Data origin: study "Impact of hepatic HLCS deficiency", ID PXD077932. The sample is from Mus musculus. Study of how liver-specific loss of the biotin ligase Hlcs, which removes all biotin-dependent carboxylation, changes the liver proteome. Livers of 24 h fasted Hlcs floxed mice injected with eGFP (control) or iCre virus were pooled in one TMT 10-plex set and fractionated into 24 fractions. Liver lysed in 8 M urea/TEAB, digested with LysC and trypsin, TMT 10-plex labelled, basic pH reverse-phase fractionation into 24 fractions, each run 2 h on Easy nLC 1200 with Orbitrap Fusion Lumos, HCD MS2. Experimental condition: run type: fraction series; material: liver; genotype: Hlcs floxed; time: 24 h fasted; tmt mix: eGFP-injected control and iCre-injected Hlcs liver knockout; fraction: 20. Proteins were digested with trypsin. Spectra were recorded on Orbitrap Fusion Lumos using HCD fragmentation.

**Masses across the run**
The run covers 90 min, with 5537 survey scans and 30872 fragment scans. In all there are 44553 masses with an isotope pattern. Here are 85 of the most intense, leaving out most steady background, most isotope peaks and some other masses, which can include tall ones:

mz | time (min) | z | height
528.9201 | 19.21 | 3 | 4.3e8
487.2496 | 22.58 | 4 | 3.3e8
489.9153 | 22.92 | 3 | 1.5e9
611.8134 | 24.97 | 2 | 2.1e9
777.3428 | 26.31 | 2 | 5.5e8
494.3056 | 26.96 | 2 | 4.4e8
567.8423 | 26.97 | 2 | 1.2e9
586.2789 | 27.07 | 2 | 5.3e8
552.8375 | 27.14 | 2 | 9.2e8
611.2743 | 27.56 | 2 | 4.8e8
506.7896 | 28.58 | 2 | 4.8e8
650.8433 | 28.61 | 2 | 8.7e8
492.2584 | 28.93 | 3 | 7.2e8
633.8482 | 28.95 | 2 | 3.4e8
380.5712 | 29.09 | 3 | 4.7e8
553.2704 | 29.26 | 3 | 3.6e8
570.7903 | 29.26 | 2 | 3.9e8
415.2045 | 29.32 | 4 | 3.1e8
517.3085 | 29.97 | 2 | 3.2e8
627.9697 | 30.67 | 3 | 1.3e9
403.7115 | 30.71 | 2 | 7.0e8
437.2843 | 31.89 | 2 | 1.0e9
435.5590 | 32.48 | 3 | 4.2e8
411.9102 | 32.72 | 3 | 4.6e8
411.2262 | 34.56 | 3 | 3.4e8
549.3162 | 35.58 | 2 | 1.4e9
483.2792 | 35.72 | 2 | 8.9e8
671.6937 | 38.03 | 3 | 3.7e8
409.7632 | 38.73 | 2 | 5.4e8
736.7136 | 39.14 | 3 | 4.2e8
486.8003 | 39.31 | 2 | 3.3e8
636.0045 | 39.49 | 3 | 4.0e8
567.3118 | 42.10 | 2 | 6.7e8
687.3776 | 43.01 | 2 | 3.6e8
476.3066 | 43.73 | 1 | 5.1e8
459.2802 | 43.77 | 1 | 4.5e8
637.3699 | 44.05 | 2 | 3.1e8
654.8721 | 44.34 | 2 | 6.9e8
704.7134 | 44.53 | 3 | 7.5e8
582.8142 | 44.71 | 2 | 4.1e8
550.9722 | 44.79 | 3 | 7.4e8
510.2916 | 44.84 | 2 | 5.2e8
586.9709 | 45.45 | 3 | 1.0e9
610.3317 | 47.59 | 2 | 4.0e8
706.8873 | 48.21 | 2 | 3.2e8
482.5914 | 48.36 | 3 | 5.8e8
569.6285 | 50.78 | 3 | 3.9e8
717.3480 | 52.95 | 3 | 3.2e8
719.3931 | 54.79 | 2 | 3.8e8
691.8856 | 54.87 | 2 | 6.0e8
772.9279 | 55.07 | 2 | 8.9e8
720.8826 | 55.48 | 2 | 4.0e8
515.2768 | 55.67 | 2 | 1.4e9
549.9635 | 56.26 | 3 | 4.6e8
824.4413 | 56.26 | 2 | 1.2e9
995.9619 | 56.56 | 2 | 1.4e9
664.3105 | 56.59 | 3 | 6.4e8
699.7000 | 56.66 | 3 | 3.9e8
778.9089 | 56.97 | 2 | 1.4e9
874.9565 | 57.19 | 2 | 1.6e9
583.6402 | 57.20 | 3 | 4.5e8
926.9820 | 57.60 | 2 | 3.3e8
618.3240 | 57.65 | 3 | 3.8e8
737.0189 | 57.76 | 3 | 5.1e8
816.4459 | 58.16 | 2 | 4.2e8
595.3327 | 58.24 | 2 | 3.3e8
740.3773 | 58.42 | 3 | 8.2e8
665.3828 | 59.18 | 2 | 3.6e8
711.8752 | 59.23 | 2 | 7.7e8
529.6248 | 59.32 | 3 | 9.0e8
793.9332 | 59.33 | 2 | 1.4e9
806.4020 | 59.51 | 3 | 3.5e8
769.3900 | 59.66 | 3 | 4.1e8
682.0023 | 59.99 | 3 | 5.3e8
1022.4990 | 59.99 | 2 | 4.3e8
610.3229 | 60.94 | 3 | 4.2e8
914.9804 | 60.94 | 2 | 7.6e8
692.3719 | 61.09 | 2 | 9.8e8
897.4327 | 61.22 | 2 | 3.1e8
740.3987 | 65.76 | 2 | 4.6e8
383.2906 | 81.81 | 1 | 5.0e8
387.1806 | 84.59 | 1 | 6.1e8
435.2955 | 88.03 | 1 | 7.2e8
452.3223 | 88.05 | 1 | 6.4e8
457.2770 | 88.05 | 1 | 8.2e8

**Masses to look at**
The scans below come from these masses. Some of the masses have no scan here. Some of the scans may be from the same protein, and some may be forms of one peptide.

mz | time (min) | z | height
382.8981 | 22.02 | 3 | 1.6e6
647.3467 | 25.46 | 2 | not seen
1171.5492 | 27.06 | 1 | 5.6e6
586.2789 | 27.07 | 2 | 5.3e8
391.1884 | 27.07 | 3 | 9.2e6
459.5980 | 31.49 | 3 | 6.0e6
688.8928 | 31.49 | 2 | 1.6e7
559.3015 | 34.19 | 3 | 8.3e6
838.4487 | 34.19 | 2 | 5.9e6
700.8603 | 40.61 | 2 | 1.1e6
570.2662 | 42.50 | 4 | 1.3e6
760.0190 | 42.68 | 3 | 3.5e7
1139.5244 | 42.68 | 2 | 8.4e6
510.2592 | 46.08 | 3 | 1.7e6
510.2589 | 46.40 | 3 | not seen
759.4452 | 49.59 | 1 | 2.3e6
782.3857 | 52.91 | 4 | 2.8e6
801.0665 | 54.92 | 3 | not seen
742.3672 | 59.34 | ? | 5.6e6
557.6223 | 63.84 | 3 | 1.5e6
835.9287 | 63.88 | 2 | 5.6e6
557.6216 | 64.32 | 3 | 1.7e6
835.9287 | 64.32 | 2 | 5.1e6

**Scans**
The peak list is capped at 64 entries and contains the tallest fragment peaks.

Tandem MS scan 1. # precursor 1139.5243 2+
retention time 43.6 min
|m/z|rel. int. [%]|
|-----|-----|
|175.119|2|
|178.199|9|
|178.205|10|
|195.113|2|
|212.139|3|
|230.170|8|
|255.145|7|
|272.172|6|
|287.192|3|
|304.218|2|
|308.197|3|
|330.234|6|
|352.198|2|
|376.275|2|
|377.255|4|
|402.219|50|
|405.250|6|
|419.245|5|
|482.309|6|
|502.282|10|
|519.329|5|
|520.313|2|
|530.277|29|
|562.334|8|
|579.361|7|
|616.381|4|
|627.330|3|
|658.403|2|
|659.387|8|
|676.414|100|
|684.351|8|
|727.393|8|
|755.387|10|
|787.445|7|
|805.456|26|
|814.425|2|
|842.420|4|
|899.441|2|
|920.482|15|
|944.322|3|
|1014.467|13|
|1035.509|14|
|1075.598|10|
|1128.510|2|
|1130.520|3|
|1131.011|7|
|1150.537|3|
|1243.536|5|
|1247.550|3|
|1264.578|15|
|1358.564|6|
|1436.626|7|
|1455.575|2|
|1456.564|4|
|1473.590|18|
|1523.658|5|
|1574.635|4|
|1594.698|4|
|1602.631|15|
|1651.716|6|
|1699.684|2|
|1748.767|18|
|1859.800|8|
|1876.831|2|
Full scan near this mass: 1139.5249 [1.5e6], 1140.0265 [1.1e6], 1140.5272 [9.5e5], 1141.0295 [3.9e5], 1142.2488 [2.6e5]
Rank 1: [+229.1629]-GDQPGASGDNDDDEPPPLPR - high, 99%
Source protein: Membrane-associated progesterone receptor component 1 (Pgrmc1, O55022)
Peak identities:
  175.119 y1
  195.113 internal-PP
  230.170 tag ion
  255.145 y2-17
  272.172 y2
  287.192 b1
  308.197 internal-PPL
  402.219 b2
  405.250 internal-PPPL
  482.309 y4
  502.282 a3
  530.277 b3
  562.334 y5-17
  579.361 y5
  627.330 b4
  659.387 y6-17
  676.414 y6
  684.351 b5
  727.393 a6
  755.387 b6
  787.445 y7-18
  805.456 y7
  814.425 a7
  842.420 b7
  899.441 b8
  920.482 y8
  1014.467 b9
  1035.509 y9
  1128.510 b10
  1130.520 p-18^2
  1131.011 p-17^2
  1150.537 y10
  1243.536 b11
  1247.550 y11-17
  1264.578 y11
  1358.564 b12
  1436.626 y13
  1455.575 b13-18
  1456.564 b13-17
  1473.590 b13
  1523.658 y14
  1574.635 a14
  1594.698 y15
  1602.631 b14
  1651.716 y16
  1699.684 b15
  1748.767 y17
  1859.800 y18-17
  1876.831 y18

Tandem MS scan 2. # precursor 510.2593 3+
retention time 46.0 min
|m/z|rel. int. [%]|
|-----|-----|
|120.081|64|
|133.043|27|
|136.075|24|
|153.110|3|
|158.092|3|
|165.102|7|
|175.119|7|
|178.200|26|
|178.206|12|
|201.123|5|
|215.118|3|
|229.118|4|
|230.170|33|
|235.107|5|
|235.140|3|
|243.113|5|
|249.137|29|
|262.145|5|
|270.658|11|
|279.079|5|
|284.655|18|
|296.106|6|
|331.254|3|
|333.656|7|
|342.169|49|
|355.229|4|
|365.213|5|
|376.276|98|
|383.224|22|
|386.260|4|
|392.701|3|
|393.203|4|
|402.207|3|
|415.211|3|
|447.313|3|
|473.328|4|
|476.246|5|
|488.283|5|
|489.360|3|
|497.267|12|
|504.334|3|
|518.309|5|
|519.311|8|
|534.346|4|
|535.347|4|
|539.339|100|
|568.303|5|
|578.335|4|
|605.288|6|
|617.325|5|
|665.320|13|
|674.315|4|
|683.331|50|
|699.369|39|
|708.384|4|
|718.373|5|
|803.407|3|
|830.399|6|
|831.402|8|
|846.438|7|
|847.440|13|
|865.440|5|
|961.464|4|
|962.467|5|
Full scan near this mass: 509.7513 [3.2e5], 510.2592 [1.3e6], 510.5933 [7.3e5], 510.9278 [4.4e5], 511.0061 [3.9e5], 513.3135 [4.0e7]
Rank 1: [+229.1629]-H[+15.9949]NADFC[+57.0215]YK[+229.1629] - fairly high, 90%
Source protein: Sorbitol dehydrogenase (Sord, Q64442)
Peak identities:
  120.081 imm. F
  133.043 imm. C(cam)
  136.075 imm. Y
  230.170 tag ion
  249.137 b2^2
  284.655 b3^2
  333.656 b4-17^2
  342.169 b4^2
  355.229 a1
  376.276 y1
  383.224 b1
  415.211 y4-17^2
  497.267 b2
  539.339 y2
  568.303 b3
  665.320 b4-18
  683.331 b4
  699.369 y3
  830.399 b5
  846.438 y4
  961.464 y5

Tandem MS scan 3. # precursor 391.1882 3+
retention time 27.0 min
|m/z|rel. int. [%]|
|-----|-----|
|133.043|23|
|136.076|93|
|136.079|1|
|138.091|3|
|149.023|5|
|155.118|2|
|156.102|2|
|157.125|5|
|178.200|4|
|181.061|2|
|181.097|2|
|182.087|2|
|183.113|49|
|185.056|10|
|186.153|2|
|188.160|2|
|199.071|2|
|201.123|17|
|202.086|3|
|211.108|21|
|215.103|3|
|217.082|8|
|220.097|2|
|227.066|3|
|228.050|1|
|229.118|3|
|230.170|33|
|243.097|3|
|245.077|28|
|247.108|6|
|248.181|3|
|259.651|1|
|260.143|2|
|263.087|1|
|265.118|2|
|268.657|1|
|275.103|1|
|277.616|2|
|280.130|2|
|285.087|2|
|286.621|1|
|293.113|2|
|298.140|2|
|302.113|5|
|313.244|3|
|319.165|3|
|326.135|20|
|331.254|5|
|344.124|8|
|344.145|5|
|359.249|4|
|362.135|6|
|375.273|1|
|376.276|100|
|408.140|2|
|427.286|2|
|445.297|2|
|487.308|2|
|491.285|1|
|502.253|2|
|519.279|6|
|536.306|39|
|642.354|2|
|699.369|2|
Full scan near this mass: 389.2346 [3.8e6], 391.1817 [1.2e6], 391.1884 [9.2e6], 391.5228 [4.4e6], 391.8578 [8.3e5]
Rank 1: EVDEYC[+57.0215]K[+229.1629] - fairly high, 95%
Source protein: Sorbitol dehydrogenase (Sord, Q64442)
Peak identities:
  133.043 imm. C(cam)
  136.076 imm. Y
  201.123 a2
  211.108 b2-18
  215.103 internal-VD
  217.082 internal-DE-28
  227.066 internal-DE-18
  229.118 b2
  230.170 tag ion
  245.077 internal-DE
  260.143 y2-17^2
  265.118 internal-EY-28
  268.657 y2^2
  275.103 internal-EY-18
  293.113 internal-EY
  326.135 b3-18
  344.145 b3
  359.249 y1-17
  376.276 y1
  408.140 internal-DEY
  519.279 y2-17
  536.306 y2
  699.369 y3

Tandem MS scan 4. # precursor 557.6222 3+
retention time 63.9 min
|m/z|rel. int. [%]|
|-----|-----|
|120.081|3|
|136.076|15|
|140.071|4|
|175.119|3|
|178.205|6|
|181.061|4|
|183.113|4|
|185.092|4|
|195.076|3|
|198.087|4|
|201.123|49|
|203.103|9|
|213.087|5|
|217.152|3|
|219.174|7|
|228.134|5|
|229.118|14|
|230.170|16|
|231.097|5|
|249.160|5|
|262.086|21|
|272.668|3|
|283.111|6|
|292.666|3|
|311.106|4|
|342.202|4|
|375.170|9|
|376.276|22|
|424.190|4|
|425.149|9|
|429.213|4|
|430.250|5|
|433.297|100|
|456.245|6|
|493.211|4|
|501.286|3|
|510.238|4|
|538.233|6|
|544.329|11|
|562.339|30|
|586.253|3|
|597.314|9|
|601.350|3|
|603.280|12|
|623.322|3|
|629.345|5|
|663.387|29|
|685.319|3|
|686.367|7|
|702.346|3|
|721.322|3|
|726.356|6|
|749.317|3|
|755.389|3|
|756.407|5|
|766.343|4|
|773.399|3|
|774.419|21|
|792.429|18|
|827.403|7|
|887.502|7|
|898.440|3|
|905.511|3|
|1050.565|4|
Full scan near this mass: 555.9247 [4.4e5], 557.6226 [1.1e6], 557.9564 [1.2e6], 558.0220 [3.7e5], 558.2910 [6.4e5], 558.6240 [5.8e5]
Rank 1: DLLNM[+15.9949]YIETEGK[+229.1629] - high, 99%
Source protein: Heat shock protein 105 kDa (Hsph1, Q61699)
Peak identities:
  136.076 imm. Y
  201.123 a2
  203.103 internal-ET-28
  213.087 internal-ET-18
  217.152 y2^2
  228.134 internal-LN
  229.118 b2
  230.170 tag ion
  231.097 internal-ET
  262.086 internal-NM[+15.9949]
  272.668 y3-18^2
  283.111 internal-M[+15.9949]Y-28
  311.106 internal-M[+15.9949]Y
  342.202 b3
  375.170 internal-LNM[+15.9949]
  376.276 y1
  424.190 internal-M[+15.9949]YI
  425.149 internal-NM[+15.9949]Y
  433.297 y2
  456.245 b4
  538.233 internal-LNM[+15.9949]Y
  544.329 y3-18
  562.339 y3
  586.253 b5-17
  603.280 b5
  663.387 y4
  702.346 b6-64
  749.317 b6-17
  766.343 b6
  774.419 y5-18
  792.429 y5
  887.502 y6-18
  905.511 y6
  1050.565 y7-18

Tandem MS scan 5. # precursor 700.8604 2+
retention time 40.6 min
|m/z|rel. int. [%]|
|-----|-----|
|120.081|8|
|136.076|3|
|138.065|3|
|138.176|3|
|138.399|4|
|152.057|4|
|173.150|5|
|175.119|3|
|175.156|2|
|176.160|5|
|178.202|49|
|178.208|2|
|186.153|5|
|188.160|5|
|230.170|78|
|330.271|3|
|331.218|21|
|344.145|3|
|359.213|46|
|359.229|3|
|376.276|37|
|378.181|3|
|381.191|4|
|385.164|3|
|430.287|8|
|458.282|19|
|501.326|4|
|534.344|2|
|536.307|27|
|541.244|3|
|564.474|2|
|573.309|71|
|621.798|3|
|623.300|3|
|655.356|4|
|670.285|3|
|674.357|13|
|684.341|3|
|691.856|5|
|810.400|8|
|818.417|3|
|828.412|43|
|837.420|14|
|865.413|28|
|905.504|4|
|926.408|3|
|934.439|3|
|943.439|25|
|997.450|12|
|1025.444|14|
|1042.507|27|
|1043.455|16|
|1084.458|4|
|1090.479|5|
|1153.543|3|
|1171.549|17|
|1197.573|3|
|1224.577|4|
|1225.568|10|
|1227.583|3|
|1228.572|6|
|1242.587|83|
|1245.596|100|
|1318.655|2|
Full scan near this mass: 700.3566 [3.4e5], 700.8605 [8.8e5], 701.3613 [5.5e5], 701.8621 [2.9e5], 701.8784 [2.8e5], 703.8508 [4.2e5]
Compared with scan 3, this peptide measures about 229.16 Da heavier. The peaks in common include that scan's y1 and y2. Moved by the same mass: that scan's b2 to 458.282, b3 to 573.309.
Rank 1: [+229.1629]-EVDEYC[+57.0215]K[+229.1629] - high, 98%
Source protein: Sorbitol dehydrogenase (Sord, Q64442)
Peak identities:
  136.076 imm. Y
  230.170 tag ion
  331.218 a1
  344.145 internal-VDE
  359.213 b1
  376.276 y1
  430.287 a2
  458.282 b2
  536.307 y2
  573.309 b3
  684.341 b4-18
  691.856 p-18^2
  810.400 y4-18
  828.412 y4
  837.420 a5
  865.413 b5
  926.408 y5-17
  943.439 y5
  997.450 a6
  1025.444 b6
  1042.507 y6

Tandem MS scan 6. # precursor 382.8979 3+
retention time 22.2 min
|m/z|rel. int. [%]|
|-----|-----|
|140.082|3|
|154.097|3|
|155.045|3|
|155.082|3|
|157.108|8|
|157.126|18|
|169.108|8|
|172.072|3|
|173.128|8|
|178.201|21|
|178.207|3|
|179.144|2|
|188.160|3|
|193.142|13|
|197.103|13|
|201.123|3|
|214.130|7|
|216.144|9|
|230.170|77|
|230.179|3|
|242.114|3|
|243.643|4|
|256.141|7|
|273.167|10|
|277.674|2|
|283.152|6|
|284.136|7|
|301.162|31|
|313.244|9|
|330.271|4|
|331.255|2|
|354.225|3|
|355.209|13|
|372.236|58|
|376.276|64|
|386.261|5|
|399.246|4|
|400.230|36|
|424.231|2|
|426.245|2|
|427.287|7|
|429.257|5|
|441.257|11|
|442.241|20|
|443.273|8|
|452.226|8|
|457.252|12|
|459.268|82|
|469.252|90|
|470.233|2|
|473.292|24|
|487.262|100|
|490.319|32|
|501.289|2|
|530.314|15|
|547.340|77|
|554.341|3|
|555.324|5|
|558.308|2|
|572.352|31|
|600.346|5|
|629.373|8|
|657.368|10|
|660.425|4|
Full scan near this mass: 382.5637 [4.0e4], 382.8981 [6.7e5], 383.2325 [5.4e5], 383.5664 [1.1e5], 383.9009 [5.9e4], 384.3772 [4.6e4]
Rank 1: RGSVSLGNK[+229.1629] - high, 99%
Source protein: Sorbitol dehydrogenase (Sord, Q64442)
Peak identities:
  172.072 internal-GN
  173.128 internal-SL-28
  197.103 b2-17
  201.123 internal-SL
  214.130 b2
  230.170 tag ion
  273.167 a3
  283.152 b3-18
  284.136 b3-17
  301.162 b3
  372.236 a4
  376.276 y1
  400.230 b4
  459.268 a5
  469.252 b5-18
  470.233 b5-17
  473.292 y2-17
  487.262 b5
  490.319 y2
  530.314 y3-17
  547.340 y3
  572.352 a6
  600.346 b6
  629.373 a7
  657.368 b7
  660.425 y4

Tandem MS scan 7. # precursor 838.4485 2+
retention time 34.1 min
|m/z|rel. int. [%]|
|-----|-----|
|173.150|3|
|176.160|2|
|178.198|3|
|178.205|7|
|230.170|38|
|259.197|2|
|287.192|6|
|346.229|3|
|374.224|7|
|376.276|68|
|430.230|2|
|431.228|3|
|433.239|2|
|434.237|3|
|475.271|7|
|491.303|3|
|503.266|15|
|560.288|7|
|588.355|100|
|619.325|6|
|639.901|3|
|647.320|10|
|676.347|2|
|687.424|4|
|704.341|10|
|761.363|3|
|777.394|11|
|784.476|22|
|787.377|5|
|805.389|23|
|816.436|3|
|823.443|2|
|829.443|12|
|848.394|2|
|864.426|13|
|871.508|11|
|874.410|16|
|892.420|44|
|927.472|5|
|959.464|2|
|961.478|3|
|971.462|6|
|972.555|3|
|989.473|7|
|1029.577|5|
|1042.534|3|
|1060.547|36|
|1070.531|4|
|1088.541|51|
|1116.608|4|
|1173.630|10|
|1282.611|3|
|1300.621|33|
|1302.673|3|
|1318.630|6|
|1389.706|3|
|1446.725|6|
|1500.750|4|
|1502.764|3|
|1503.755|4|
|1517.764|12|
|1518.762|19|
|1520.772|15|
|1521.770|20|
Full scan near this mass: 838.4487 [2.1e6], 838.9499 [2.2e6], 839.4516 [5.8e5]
Rank 1: [+229.1629]-GSEGSGTSPVPDK[+229.1629] - high, 99%
Source protein: Small ribosomal subunit protein uS2m (Mrps2, Q924T2)
Peak identities:
  230.170 tag ion
  259.197 a1
  287.192 b1
  346.229 a2
  374.224 b2
  376.276 y1
  475.271 a3
  491.303 y2
  503.266 b3
  560.288 b4
  588.355 y3
  619.325 a5
  647.320 b5
  676.347 a6
  687.424 y4
  704.341 b6
  777.394 a7
  784.476 y5
  787.377 b7-18
  805.389 b7
  829.443 p-18^2
  864.426 a8
  871.508 y6
  874.410 b8-18
  892.420 b8
  961.478 a9
  971.462 b9-18
  972.555 y7
  989.473 b9
  1029.577 y8
  1060.547 a10
  1070.531 b10-18
  1088.541 b10
  1116.608 y9
  1173.630 y10
  1282.611 b12-18
  1300.621 b12
  1302.673 y11
  1389.706 y12

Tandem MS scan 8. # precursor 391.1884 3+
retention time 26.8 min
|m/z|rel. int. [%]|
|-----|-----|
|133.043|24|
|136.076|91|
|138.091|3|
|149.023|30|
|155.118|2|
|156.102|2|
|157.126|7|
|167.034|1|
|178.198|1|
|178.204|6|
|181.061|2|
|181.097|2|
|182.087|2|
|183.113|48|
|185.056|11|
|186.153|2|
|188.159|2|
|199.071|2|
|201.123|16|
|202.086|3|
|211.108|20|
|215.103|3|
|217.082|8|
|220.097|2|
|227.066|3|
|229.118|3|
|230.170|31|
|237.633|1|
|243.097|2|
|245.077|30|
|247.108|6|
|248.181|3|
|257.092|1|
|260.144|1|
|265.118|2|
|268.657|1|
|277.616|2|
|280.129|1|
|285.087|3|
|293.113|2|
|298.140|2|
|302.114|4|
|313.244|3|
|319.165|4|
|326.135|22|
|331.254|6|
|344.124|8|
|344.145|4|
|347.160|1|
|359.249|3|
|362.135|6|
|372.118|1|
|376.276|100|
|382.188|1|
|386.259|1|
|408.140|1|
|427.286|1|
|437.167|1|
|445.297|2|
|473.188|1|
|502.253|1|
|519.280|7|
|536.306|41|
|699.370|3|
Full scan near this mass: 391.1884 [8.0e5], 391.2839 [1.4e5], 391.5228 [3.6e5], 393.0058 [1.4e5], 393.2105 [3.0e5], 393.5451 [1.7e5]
Same precursor as scan 3 and at about the same time. Recurring here: that scan's b2, b3, y1, y2, y2^2 and y3.
Rank 1: EVDEYC[+57.0215]K[+229.1629] - fairly high, 95%
Source protein: Sorbitol dehydrogenase (Sord, Q64442)
Peak identities:
  133.043 imm. C(cam)
  136.076 imm. Y
  201.123 a2
  211.108 b2-18
  215.103 internal-VD
  217.082 internal-DE-28
  227.066 internal-DE-18
  229.118 b2
  230.170 tag ion
  245.077 internal-DE
  260.144 y2-17^2
  265.118 internal-EY-28
  268.657 y2^2
  293.113 internal-EY
  326.135 b3-18
  344.145 b3
  359.249 y1-17
  376.276 y1
  408.140 internal-DEY
  473.188 b4
  519.280 y2-17
  536.306 y2
  699.370 y3

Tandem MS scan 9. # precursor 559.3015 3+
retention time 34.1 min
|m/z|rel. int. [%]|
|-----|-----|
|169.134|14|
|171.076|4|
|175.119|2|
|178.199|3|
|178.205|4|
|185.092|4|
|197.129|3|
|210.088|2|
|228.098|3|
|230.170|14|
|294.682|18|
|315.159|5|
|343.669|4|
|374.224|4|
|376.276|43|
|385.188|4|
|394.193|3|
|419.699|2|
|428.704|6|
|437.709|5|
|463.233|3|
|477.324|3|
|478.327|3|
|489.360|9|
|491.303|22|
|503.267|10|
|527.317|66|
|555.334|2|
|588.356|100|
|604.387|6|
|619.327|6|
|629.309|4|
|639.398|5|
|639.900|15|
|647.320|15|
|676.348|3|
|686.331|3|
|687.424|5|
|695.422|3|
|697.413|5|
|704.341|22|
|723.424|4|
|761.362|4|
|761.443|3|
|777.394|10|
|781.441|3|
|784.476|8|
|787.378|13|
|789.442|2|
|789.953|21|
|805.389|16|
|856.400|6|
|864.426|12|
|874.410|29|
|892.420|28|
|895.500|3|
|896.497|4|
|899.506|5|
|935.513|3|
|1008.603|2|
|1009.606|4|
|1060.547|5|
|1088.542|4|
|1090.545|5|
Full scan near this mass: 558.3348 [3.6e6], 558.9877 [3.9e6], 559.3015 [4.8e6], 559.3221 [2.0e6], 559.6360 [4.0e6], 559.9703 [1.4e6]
Same neutral mass as scan 7, in a different charge state and at about the same time. Shared peaks include that scan's b7, b8, b10, y1, y2, y3, y4 and y5.
Rank 1: [+229.1629]-GSEGSGTSPVPDK[+229.1629] - high, 99%
Source protein: Small ribosomal subunit protein uS2m (Mrps2, Q924T2)
Peak identities:
  169.134 internal-PV-28
  185.092 internal-SP
  197.129 internal-PV
  230.170 tag ion
  294.682 y3^2
  374.224 b2
  376.276 y1
  491.303 y2
  503.267 b3
  588.356 y3
  619.327 a5
  629.309 b5-18
  647.320 b5
  676.348 a6
  686.331 b6-18
  687.424 y4
  704.341 b6
  777.394 a7
  784.476 y5
  787.378 b7-18
  805.389 b7
  864.426 a8
  874.410 b8-18
  892.420 b8
  1060.547 a10
  1088.542 b10

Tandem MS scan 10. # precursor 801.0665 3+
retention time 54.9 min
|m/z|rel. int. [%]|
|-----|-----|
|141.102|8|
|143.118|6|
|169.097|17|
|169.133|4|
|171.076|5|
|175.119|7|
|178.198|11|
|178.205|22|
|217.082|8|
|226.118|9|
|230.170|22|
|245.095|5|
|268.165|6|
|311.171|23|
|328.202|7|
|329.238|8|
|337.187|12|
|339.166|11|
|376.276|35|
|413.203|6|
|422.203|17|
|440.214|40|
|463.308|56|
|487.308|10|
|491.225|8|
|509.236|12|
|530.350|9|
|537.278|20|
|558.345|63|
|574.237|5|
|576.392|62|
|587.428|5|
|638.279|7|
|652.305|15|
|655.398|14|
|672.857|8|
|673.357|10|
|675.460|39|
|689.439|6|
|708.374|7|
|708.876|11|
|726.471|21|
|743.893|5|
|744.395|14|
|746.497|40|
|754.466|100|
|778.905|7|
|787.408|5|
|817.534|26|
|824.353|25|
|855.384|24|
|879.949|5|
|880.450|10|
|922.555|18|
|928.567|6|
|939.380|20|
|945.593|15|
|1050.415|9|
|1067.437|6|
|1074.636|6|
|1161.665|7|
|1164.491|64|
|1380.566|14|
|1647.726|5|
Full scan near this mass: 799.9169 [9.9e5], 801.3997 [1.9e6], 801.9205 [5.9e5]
Rank 1: [+229.1629]-VTGAPVPAVSEPQDGDDFQSR - high, 99%
Source protein: Small ribosomal subunit protein uS2m (Mrps2, Q924T2)
Peak identities:
  175.119 y1
  226.118 internal-GAP
  230.170 tag ion
  268.165 internal-APV
  329.238 b1
  413.203 internal-VSEP
  487.308 b3
  530.350 a4
  537.278 y4
  558.345 b4
  574.237 y10-17^2
  652.305 y5
  655.398 b5
  726.471 a6
  754.466 b6
  824.353 y7
  922.555 b8
  939.380 y8
  1050.415 y9-17
  1067.437 y9
  1164.491 y10
  1380.566 y12
  1647.726 y15

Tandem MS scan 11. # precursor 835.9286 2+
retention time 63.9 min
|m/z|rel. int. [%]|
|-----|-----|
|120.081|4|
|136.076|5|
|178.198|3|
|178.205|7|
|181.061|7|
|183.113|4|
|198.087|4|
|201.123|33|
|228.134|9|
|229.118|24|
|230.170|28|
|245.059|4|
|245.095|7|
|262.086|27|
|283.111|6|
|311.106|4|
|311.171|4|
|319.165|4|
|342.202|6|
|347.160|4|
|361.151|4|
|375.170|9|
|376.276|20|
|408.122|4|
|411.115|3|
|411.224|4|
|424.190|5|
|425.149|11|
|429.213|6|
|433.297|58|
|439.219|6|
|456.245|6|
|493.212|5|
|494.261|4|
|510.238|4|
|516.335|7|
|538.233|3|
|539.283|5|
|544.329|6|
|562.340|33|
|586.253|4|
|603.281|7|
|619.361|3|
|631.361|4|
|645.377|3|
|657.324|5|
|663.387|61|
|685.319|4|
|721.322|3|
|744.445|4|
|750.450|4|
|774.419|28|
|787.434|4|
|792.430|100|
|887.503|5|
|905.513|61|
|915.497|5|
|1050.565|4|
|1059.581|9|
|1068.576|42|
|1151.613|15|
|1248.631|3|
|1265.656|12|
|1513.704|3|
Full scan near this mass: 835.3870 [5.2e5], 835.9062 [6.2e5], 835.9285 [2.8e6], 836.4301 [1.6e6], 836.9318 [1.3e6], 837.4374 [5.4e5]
Same neutral mass as scan 4, in a different charge state and at about the same time. Recurring here: that scan's b4, b5, y1, y2, y3, y4, y5 and y6.
Rank 1: DLLNM[+15.9949]YIETEGK[+229.1629] - high, 99%
Source protein: Heat shock protein 105 kDa (Hsph1, Q61699)
Peak identities:
  136.076 imm. Y
  201.123 a2
  228.134 internal-LN
  229.118 b2
  230.170 tag ion
  262.086 internal-NM[+15.9949]
  283.111 internal-M[+15.9949]Y-28
  311.106 internal-M[+15.9949]Y
  342.202 b3
  375.170 internal-LNM[+15.9949]
  376.276 y1
  424.190 internal-M[+15.9949]YI
  425.149 internal-NM[+15.9949]Y
  433.297 y2
  439.219 b4-17
  456.245 b4
  538.233 internal-LNM[+15.9949]Y
  539.283 b5-64
  544.329 y3-18
  562.340 y3
  586.253 b5-17
  603.281 b5
  645.377 y4-18
  663.387 y4
  774.419 y5-18
  792.430 y5
  887.503 y6-18
  905.513 y6
  1050.565 y7-18
  1068.576 y7
  1151.613 y8-64
  1265.656 y9-64

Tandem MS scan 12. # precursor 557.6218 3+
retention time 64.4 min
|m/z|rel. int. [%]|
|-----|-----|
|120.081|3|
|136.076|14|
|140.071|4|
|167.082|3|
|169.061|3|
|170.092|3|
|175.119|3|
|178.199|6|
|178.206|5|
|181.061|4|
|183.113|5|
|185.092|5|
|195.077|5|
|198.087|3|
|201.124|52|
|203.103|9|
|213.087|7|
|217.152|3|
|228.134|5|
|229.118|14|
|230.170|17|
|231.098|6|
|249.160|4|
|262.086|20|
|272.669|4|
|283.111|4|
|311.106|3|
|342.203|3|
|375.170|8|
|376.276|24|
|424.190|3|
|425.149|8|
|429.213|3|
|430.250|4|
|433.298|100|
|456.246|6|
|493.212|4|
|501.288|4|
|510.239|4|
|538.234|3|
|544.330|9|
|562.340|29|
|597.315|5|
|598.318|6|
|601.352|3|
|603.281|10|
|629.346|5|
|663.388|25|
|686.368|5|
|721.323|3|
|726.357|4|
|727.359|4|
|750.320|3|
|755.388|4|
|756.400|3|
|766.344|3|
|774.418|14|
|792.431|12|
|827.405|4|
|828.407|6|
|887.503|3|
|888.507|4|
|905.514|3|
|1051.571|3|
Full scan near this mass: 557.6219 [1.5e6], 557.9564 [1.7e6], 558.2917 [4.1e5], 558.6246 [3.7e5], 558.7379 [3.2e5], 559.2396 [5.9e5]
Same neutral mass as scan 11, at another charge. The peaks in common include scan 11's b4, b5, y1, y2, y3, y4, y5 and y6.
Rank 1: DLLNM[+15.9949]YIETEGK[+229.1629] - high, 99%
Source protein: Heat shock protein 105 kDa (Hsph1, Q61699)
Peak identities:
  136.076 imm. Y
  201.124 a2
  203.103 internal-ET-28
  213.087 internal-ET-18
  217.152 y2^2
  228.134 internal-LN
  229.118 b2
  230.170 tag ion
  231.098 internal-ET
  262.086 internal-NM[+15.9949]
  272.669 y3-18^2
  283.111 internal-M[+15.9949]Y-28
  311.106 internal-M[+15.9949]Y
  342.203 b3
  375.170 internal-LNM[+15.9949]
  376.276 y1
  424.190 internal-M[+15.9949]YI
  425.149 internal-NM[+15.9949]Y
  433.298 y2
  456.246 b4
  538.234 internal-LNM[+15.9949]Y
  544.330 y3-18
  562.340 y3
  603.281 b5
  663.388 y4
  766.344 b6
  774.418 y5-18
  792.431 y5
  887.503 y6-18
  905.514 y6

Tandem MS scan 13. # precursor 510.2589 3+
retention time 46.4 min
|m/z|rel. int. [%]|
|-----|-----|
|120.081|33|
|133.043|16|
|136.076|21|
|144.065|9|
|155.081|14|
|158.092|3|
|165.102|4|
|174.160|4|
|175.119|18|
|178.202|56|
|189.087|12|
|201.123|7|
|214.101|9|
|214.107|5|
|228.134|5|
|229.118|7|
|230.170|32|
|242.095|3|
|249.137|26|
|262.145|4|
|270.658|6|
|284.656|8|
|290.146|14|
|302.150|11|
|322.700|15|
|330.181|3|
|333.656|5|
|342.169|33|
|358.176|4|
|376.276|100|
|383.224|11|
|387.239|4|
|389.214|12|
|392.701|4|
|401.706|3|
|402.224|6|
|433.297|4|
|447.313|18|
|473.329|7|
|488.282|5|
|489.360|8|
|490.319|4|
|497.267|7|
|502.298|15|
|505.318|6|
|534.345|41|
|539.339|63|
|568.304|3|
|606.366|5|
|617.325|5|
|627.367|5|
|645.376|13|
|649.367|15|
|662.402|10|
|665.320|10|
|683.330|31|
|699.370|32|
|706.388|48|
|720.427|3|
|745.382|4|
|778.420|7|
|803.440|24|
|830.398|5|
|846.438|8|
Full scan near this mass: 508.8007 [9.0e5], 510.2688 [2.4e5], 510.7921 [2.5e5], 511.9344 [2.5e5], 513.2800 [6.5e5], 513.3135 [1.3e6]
Same precursor as scan 2 and at about the same time. The peaks in common include scan 2's b3^2, b4, b4^2, b5, y1, y2, y3 and y4.
Rank 1: [+229.1629]-H[+15.9949]NADFC[+57.0215]YK[+229.1629] - fairly high, 90%
Source protein: Sorbitol dehydrogenase (Sord, Q64442)
Peak identities:
  120.081 imm. F
  133.043 imm. C(cam)
  136.076 imm. Y
  230.170 tag ion
  249.137 b2^2
  284.656 b3^2
  333.656 b4-17^2
  342.169 b4^2
  376.276 y1
  383.224 b1
  497.267 b2
  539.339 y2
  568.304 b3
  665.320 b4-18
  683.330 b4
  699.370 y3
  830.398 b5
  846.438 y4

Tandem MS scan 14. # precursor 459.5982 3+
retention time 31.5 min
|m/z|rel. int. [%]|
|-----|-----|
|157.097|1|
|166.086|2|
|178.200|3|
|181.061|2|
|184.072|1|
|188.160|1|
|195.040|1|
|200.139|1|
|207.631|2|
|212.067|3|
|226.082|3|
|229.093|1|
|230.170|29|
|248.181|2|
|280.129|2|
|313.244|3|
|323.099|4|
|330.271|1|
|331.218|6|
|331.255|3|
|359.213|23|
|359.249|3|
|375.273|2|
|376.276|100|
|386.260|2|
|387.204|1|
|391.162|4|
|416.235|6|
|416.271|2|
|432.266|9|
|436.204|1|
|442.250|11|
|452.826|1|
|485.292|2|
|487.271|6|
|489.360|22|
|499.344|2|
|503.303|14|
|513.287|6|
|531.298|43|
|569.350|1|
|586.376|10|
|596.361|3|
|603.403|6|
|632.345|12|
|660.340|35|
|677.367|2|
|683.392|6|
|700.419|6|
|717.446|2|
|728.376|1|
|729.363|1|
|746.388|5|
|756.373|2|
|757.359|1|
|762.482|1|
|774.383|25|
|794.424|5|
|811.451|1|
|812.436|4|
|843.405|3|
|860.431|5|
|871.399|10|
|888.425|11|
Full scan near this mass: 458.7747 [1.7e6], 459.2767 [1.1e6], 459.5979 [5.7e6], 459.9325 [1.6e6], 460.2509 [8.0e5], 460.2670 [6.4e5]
Rank 1: [+229.1629]-ETAENNLK[+229.1629] - high, 99%
Source protein: Heat shock protein 105 kDa (Hsph1, Q61699)
Peak identities:
  229.093 internal-NN
  230.170 tag ion
  331.218 a1
  359.213 b1
  359.249 y1-17
  376.276 y1
  432.266 a2
  442.250 b2-18
  489.360 y2
  503.303 a3
  513.287 b3-18
  531.298 b3
  586.376 y3-17
  603.403 y3
  632.345 a4
  660.340 b4
  700.419 y4-17
  717.446 y4
  746.388 a5
  756.373 b5-18
  757.359 b5-17
  774.383 b5
  860.431 a6
  871.399 b6-17
  888.425 b6

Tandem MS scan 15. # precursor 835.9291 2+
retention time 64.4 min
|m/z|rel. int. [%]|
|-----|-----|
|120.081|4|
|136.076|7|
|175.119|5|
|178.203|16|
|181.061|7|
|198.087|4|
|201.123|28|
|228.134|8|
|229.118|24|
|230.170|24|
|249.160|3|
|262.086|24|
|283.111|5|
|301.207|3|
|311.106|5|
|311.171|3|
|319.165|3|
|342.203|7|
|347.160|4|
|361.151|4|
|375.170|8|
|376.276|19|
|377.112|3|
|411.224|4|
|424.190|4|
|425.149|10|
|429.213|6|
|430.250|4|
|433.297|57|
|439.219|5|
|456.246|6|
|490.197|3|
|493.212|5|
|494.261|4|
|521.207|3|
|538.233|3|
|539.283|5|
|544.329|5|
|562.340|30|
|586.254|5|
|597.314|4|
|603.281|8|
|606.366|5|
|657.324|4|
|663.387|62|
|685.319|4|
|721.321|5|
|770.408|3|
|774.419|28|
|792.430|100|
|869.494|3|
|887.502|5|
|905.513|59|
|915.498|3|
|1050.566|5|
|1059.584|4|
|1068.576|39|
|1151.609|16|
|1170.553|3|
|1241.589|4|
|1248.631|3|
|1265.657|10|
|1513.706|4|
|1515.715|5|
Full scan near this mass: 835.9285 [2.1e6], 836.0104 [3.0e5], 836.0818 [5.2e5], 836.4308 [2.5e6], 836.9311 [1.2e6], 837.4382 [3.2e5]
Same neutral mass as scan 12, in a different charge state and at about the same time. Shared peaks include scan 12's b4, b5, y1, y2, y3, y4, y5 and y6.
Rank 1: DLLNM[+15.9949]YIETEGK[+229.1629] - high, 99%
Source protein: Heat shock protein 105 kDa (Hsph1, Q61699)
Peak identities:
  136.076 imm. Y
  201.123 a2
  228.134 internal-LN
  229.118 b2
  230.170 tag ion
  262.086 internal-NM[+15.9949]
  283.111 internal-M[+15.9949]Y-28
  311.106 internal-M[+15.9949]Y
  342.203 b3
  375.170 internal-LNM[+15.9949]
  376.276 y1
  424.190 internal-M[+15.9949]YI
  425.149 internal-NM[+15.9949]Y
  433.297 y2
  439.219 b4-17
  456.246 b4
  538.233 internal-LNM[+15.9949]Y
  539.283 b5-64
  544.329 y3-18
  562.340 y3
  586.254 b5-17
  603.281 b5
  663.387 y4
  774.419 y5-18
  792.430 y5
  887.502 y6-18
  905.513 y6
  1050.566 y7-18
  1068.576 y7
  1151.609 y8-64
  1265.657 y9-64

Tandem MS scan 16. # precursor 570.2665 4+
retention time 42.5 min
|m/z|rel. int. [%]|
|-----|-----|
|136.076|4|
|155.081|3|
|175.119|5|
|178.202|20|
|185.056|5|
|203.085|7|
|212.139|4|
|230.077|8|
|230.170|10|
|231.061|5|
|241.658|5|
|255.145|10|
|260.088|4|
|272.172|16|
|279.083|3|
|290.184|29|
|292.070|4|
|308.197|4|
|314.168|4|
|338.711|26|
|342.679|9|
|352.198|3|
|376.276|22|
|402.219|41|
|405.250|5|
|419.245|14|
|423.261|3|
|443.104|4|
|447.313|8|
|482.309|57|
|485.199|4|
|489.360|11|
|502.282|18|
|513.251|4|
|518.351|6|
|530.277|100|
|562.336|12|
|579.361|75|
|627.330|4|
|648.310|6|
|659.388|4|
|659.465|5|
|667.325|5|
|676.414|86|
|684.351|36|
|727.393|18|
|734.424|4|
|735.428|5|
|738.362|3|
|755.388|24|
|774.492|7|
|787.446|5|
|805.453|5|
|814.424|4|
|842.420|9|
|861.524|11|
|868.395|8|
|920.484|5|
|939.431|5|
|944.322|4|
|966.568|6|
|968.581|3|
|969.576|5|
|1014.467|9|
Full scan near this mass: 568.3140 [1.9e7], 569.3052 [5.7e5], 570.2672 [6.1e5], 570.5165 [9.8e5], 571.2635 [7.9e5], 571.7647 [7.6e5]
The same neutral mass as scan 1, in a different charge state. Shared peaks include scan 1's b9, y1, y2, y4, y5, y6, y7 and y8.
Rank 1: [+229.1629]-GDQPGASGDNDDDEPPPLPR - high, 99%
Source protein: Membrane-associated progesterone receptor component 1 (Pgrmc1, O55022)
Peak identities:
  155.081 internal-PG
  175.119 y1
  230.077 internal-DN
  230.170 tag ion
  231.061 internal-DD
  241.658 y4^2
  255.145 y2-17
  260.088 internal-SGD
  272.172 y2
  290.184 y5^2
  308.197 internal-PPL
  338.711 y6^2
  402.219 b2
  405.250 internal-PPPL
  482.309 y4
  485.199 internal-PGASGD
  502.282 a3
  513.251 b3-17
  530.277 b3
  562.336 y5-17
  579.361 y5
  627.330 b4
  659.388 y6-17
  667.325 b5-17
  676.414 y6
  684.351 b5
  727.393 a6
  738.362 b6-17
  755.388 b6
  787.446 y7-18
  805.453 y7
  814.424 a7
  842.420 b7
  920.484 y8
  1014.467 b9

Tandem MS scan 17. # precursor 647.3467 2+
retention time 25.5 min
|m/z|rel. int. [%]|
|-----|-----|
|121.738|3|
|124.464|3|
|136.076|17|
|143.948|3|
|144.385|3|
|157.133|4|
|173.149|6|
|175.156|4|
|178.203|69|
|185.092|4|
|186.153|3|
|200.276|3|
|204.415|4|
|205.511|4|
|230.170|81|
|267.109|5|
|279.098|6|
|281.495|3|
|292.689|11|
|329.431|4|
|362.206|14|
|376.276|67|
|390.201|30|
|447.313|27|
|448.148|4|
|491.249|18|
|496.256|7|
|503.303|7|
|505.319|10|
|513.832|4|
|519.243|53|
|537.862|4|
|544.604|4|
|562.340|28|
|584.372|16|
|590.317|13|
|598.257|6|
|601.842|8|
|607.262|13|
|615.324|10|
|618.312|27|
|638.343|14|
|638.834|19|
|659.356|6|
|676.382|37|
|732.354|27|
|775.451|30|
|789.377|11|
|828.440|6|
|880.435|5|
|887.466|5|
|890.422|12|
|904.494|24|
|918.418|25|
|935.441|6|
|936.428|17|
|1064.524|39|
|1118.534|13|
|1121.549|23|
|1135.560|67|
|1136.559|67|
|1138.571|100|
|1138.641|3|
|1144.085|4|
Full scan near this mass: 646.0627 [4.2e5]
Rank 1: [+229.1629]-C[+57.0215]EVNGEK[+229.1629] - high, 99%
Source protein: Glutathione peroxidase 1 (Gpx1, P11352)
Peak identities:
  230.170 tag ion
  362.206 a1
  376.276 y1
  390.201 b1
  491.249 a2
  505.319 y2
  519.243 b2
  562.340 y3
  590.317 a3
  618.312 b3
  638.343 p-18^2
  638.834 p-17^2
  659.356 y4-17
  676.382 y4
  732.354 b4
  775.451 y5
  789.377 b5
  887.466 y6-17
  890.422 a6
  904.494 y6
  918.418 b6

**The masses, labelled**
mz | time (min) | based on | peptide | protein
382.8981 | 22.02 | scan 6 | RGSVSLGNK[+229.1629] | Sord
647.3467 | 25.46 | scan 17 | [+229.1629]-C[+57.0215]EVNGEK[+229.1629] | Gpx1
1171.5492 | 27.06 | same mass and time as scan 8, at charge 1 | EVDEYC[+57.0215]K[+229.1629] | Sord
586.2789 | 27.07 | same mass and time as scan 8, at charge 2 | EVDEYC[+57.0215]K[+229.1629] | Sord
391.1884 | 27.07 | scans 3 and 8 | EVDEYC[+57.0215]K[+229.1629] | Sord
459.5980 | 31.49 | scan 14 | [+229.1629]-ETAENNLK[+229.1629] | Hsph1
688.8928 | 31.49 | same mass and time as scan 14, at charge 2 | [+229.1629]-ETAENNLK[+229.1629] | Hsph1
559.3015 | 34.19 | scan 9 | [+229.1629]-GSEGSGTSPVPDK[+229.1629] | Mrps2
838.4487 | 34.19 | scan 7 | [+229.1629]-GSEGSGTSPVPDK[+229.1629] | Mrps2
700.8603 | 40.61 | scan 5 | [+229.1629]-EVDEYC[+57.0215]K[+229.1629] | Sord
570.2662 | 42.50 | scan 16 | [+229.1629]-GDQPGASGDNDDDEPPPLPR | Pgrmc1
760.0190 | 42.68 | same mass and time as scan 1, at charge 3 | [+229.1629]-GDQPGASGDNDDDEPPPLPR | Pgrmc1
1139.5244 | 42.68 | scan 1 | [+229.1629]-GDQPGASGDNDDDEPPPLPR | Pgrmc1
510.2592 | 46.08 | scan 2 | [+229.1629]-H[+15.9949]NADFC[+57.0215]YK[+229.1629] | Sord
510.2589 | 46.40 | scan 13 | [+229.1629]-H[+15.9949]NADFC[+57.0215]YK[+229.1629] | Sord
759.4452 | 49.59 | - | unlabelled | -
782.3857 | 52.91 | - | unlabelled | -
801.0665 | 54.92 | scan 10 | [+229.1629]-VTGAPVPAVSEPQDGDDFQSR | Mrps2
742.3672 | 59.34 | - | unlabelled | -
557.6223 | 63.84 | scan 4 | DLLNM[+15.9949]YIETEGK[+229.1629] | Hsph1
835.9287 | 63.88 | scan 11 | DLLNM[+15.9949]YIETEGK[+229.1629] | Hsph1
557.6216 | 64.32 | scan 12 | DLLNM[+15.9949]YIETEGK[+229.1629] | Hsph1
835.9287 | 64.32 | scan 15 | DLLNM[+15.9949]YIETEGK[+229.1629] | Hsph1

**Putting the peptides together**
- Scans 2, 3, 5, 6, 8 and 13: 3 peptides of Sorbitol dehydrogenase (Sord, Q64442). These scans cover residues 101-107, 135-142 and 167-175 of its 357 residues.
- Scans 4, 11, 12, 14 and 15: 2 peptides of Heat shock protein 105 kDa (Hsph1, Q61699). These scans cover residues 127-134 and 610-621 of its 858 residues.
- Scans 7, 9 and 10: 2 peptides of Small ribosomal subunit protein uS2m (Mrps2, Q924T2). These scans cover residues 38-58 and 275-287 of its 291 residues.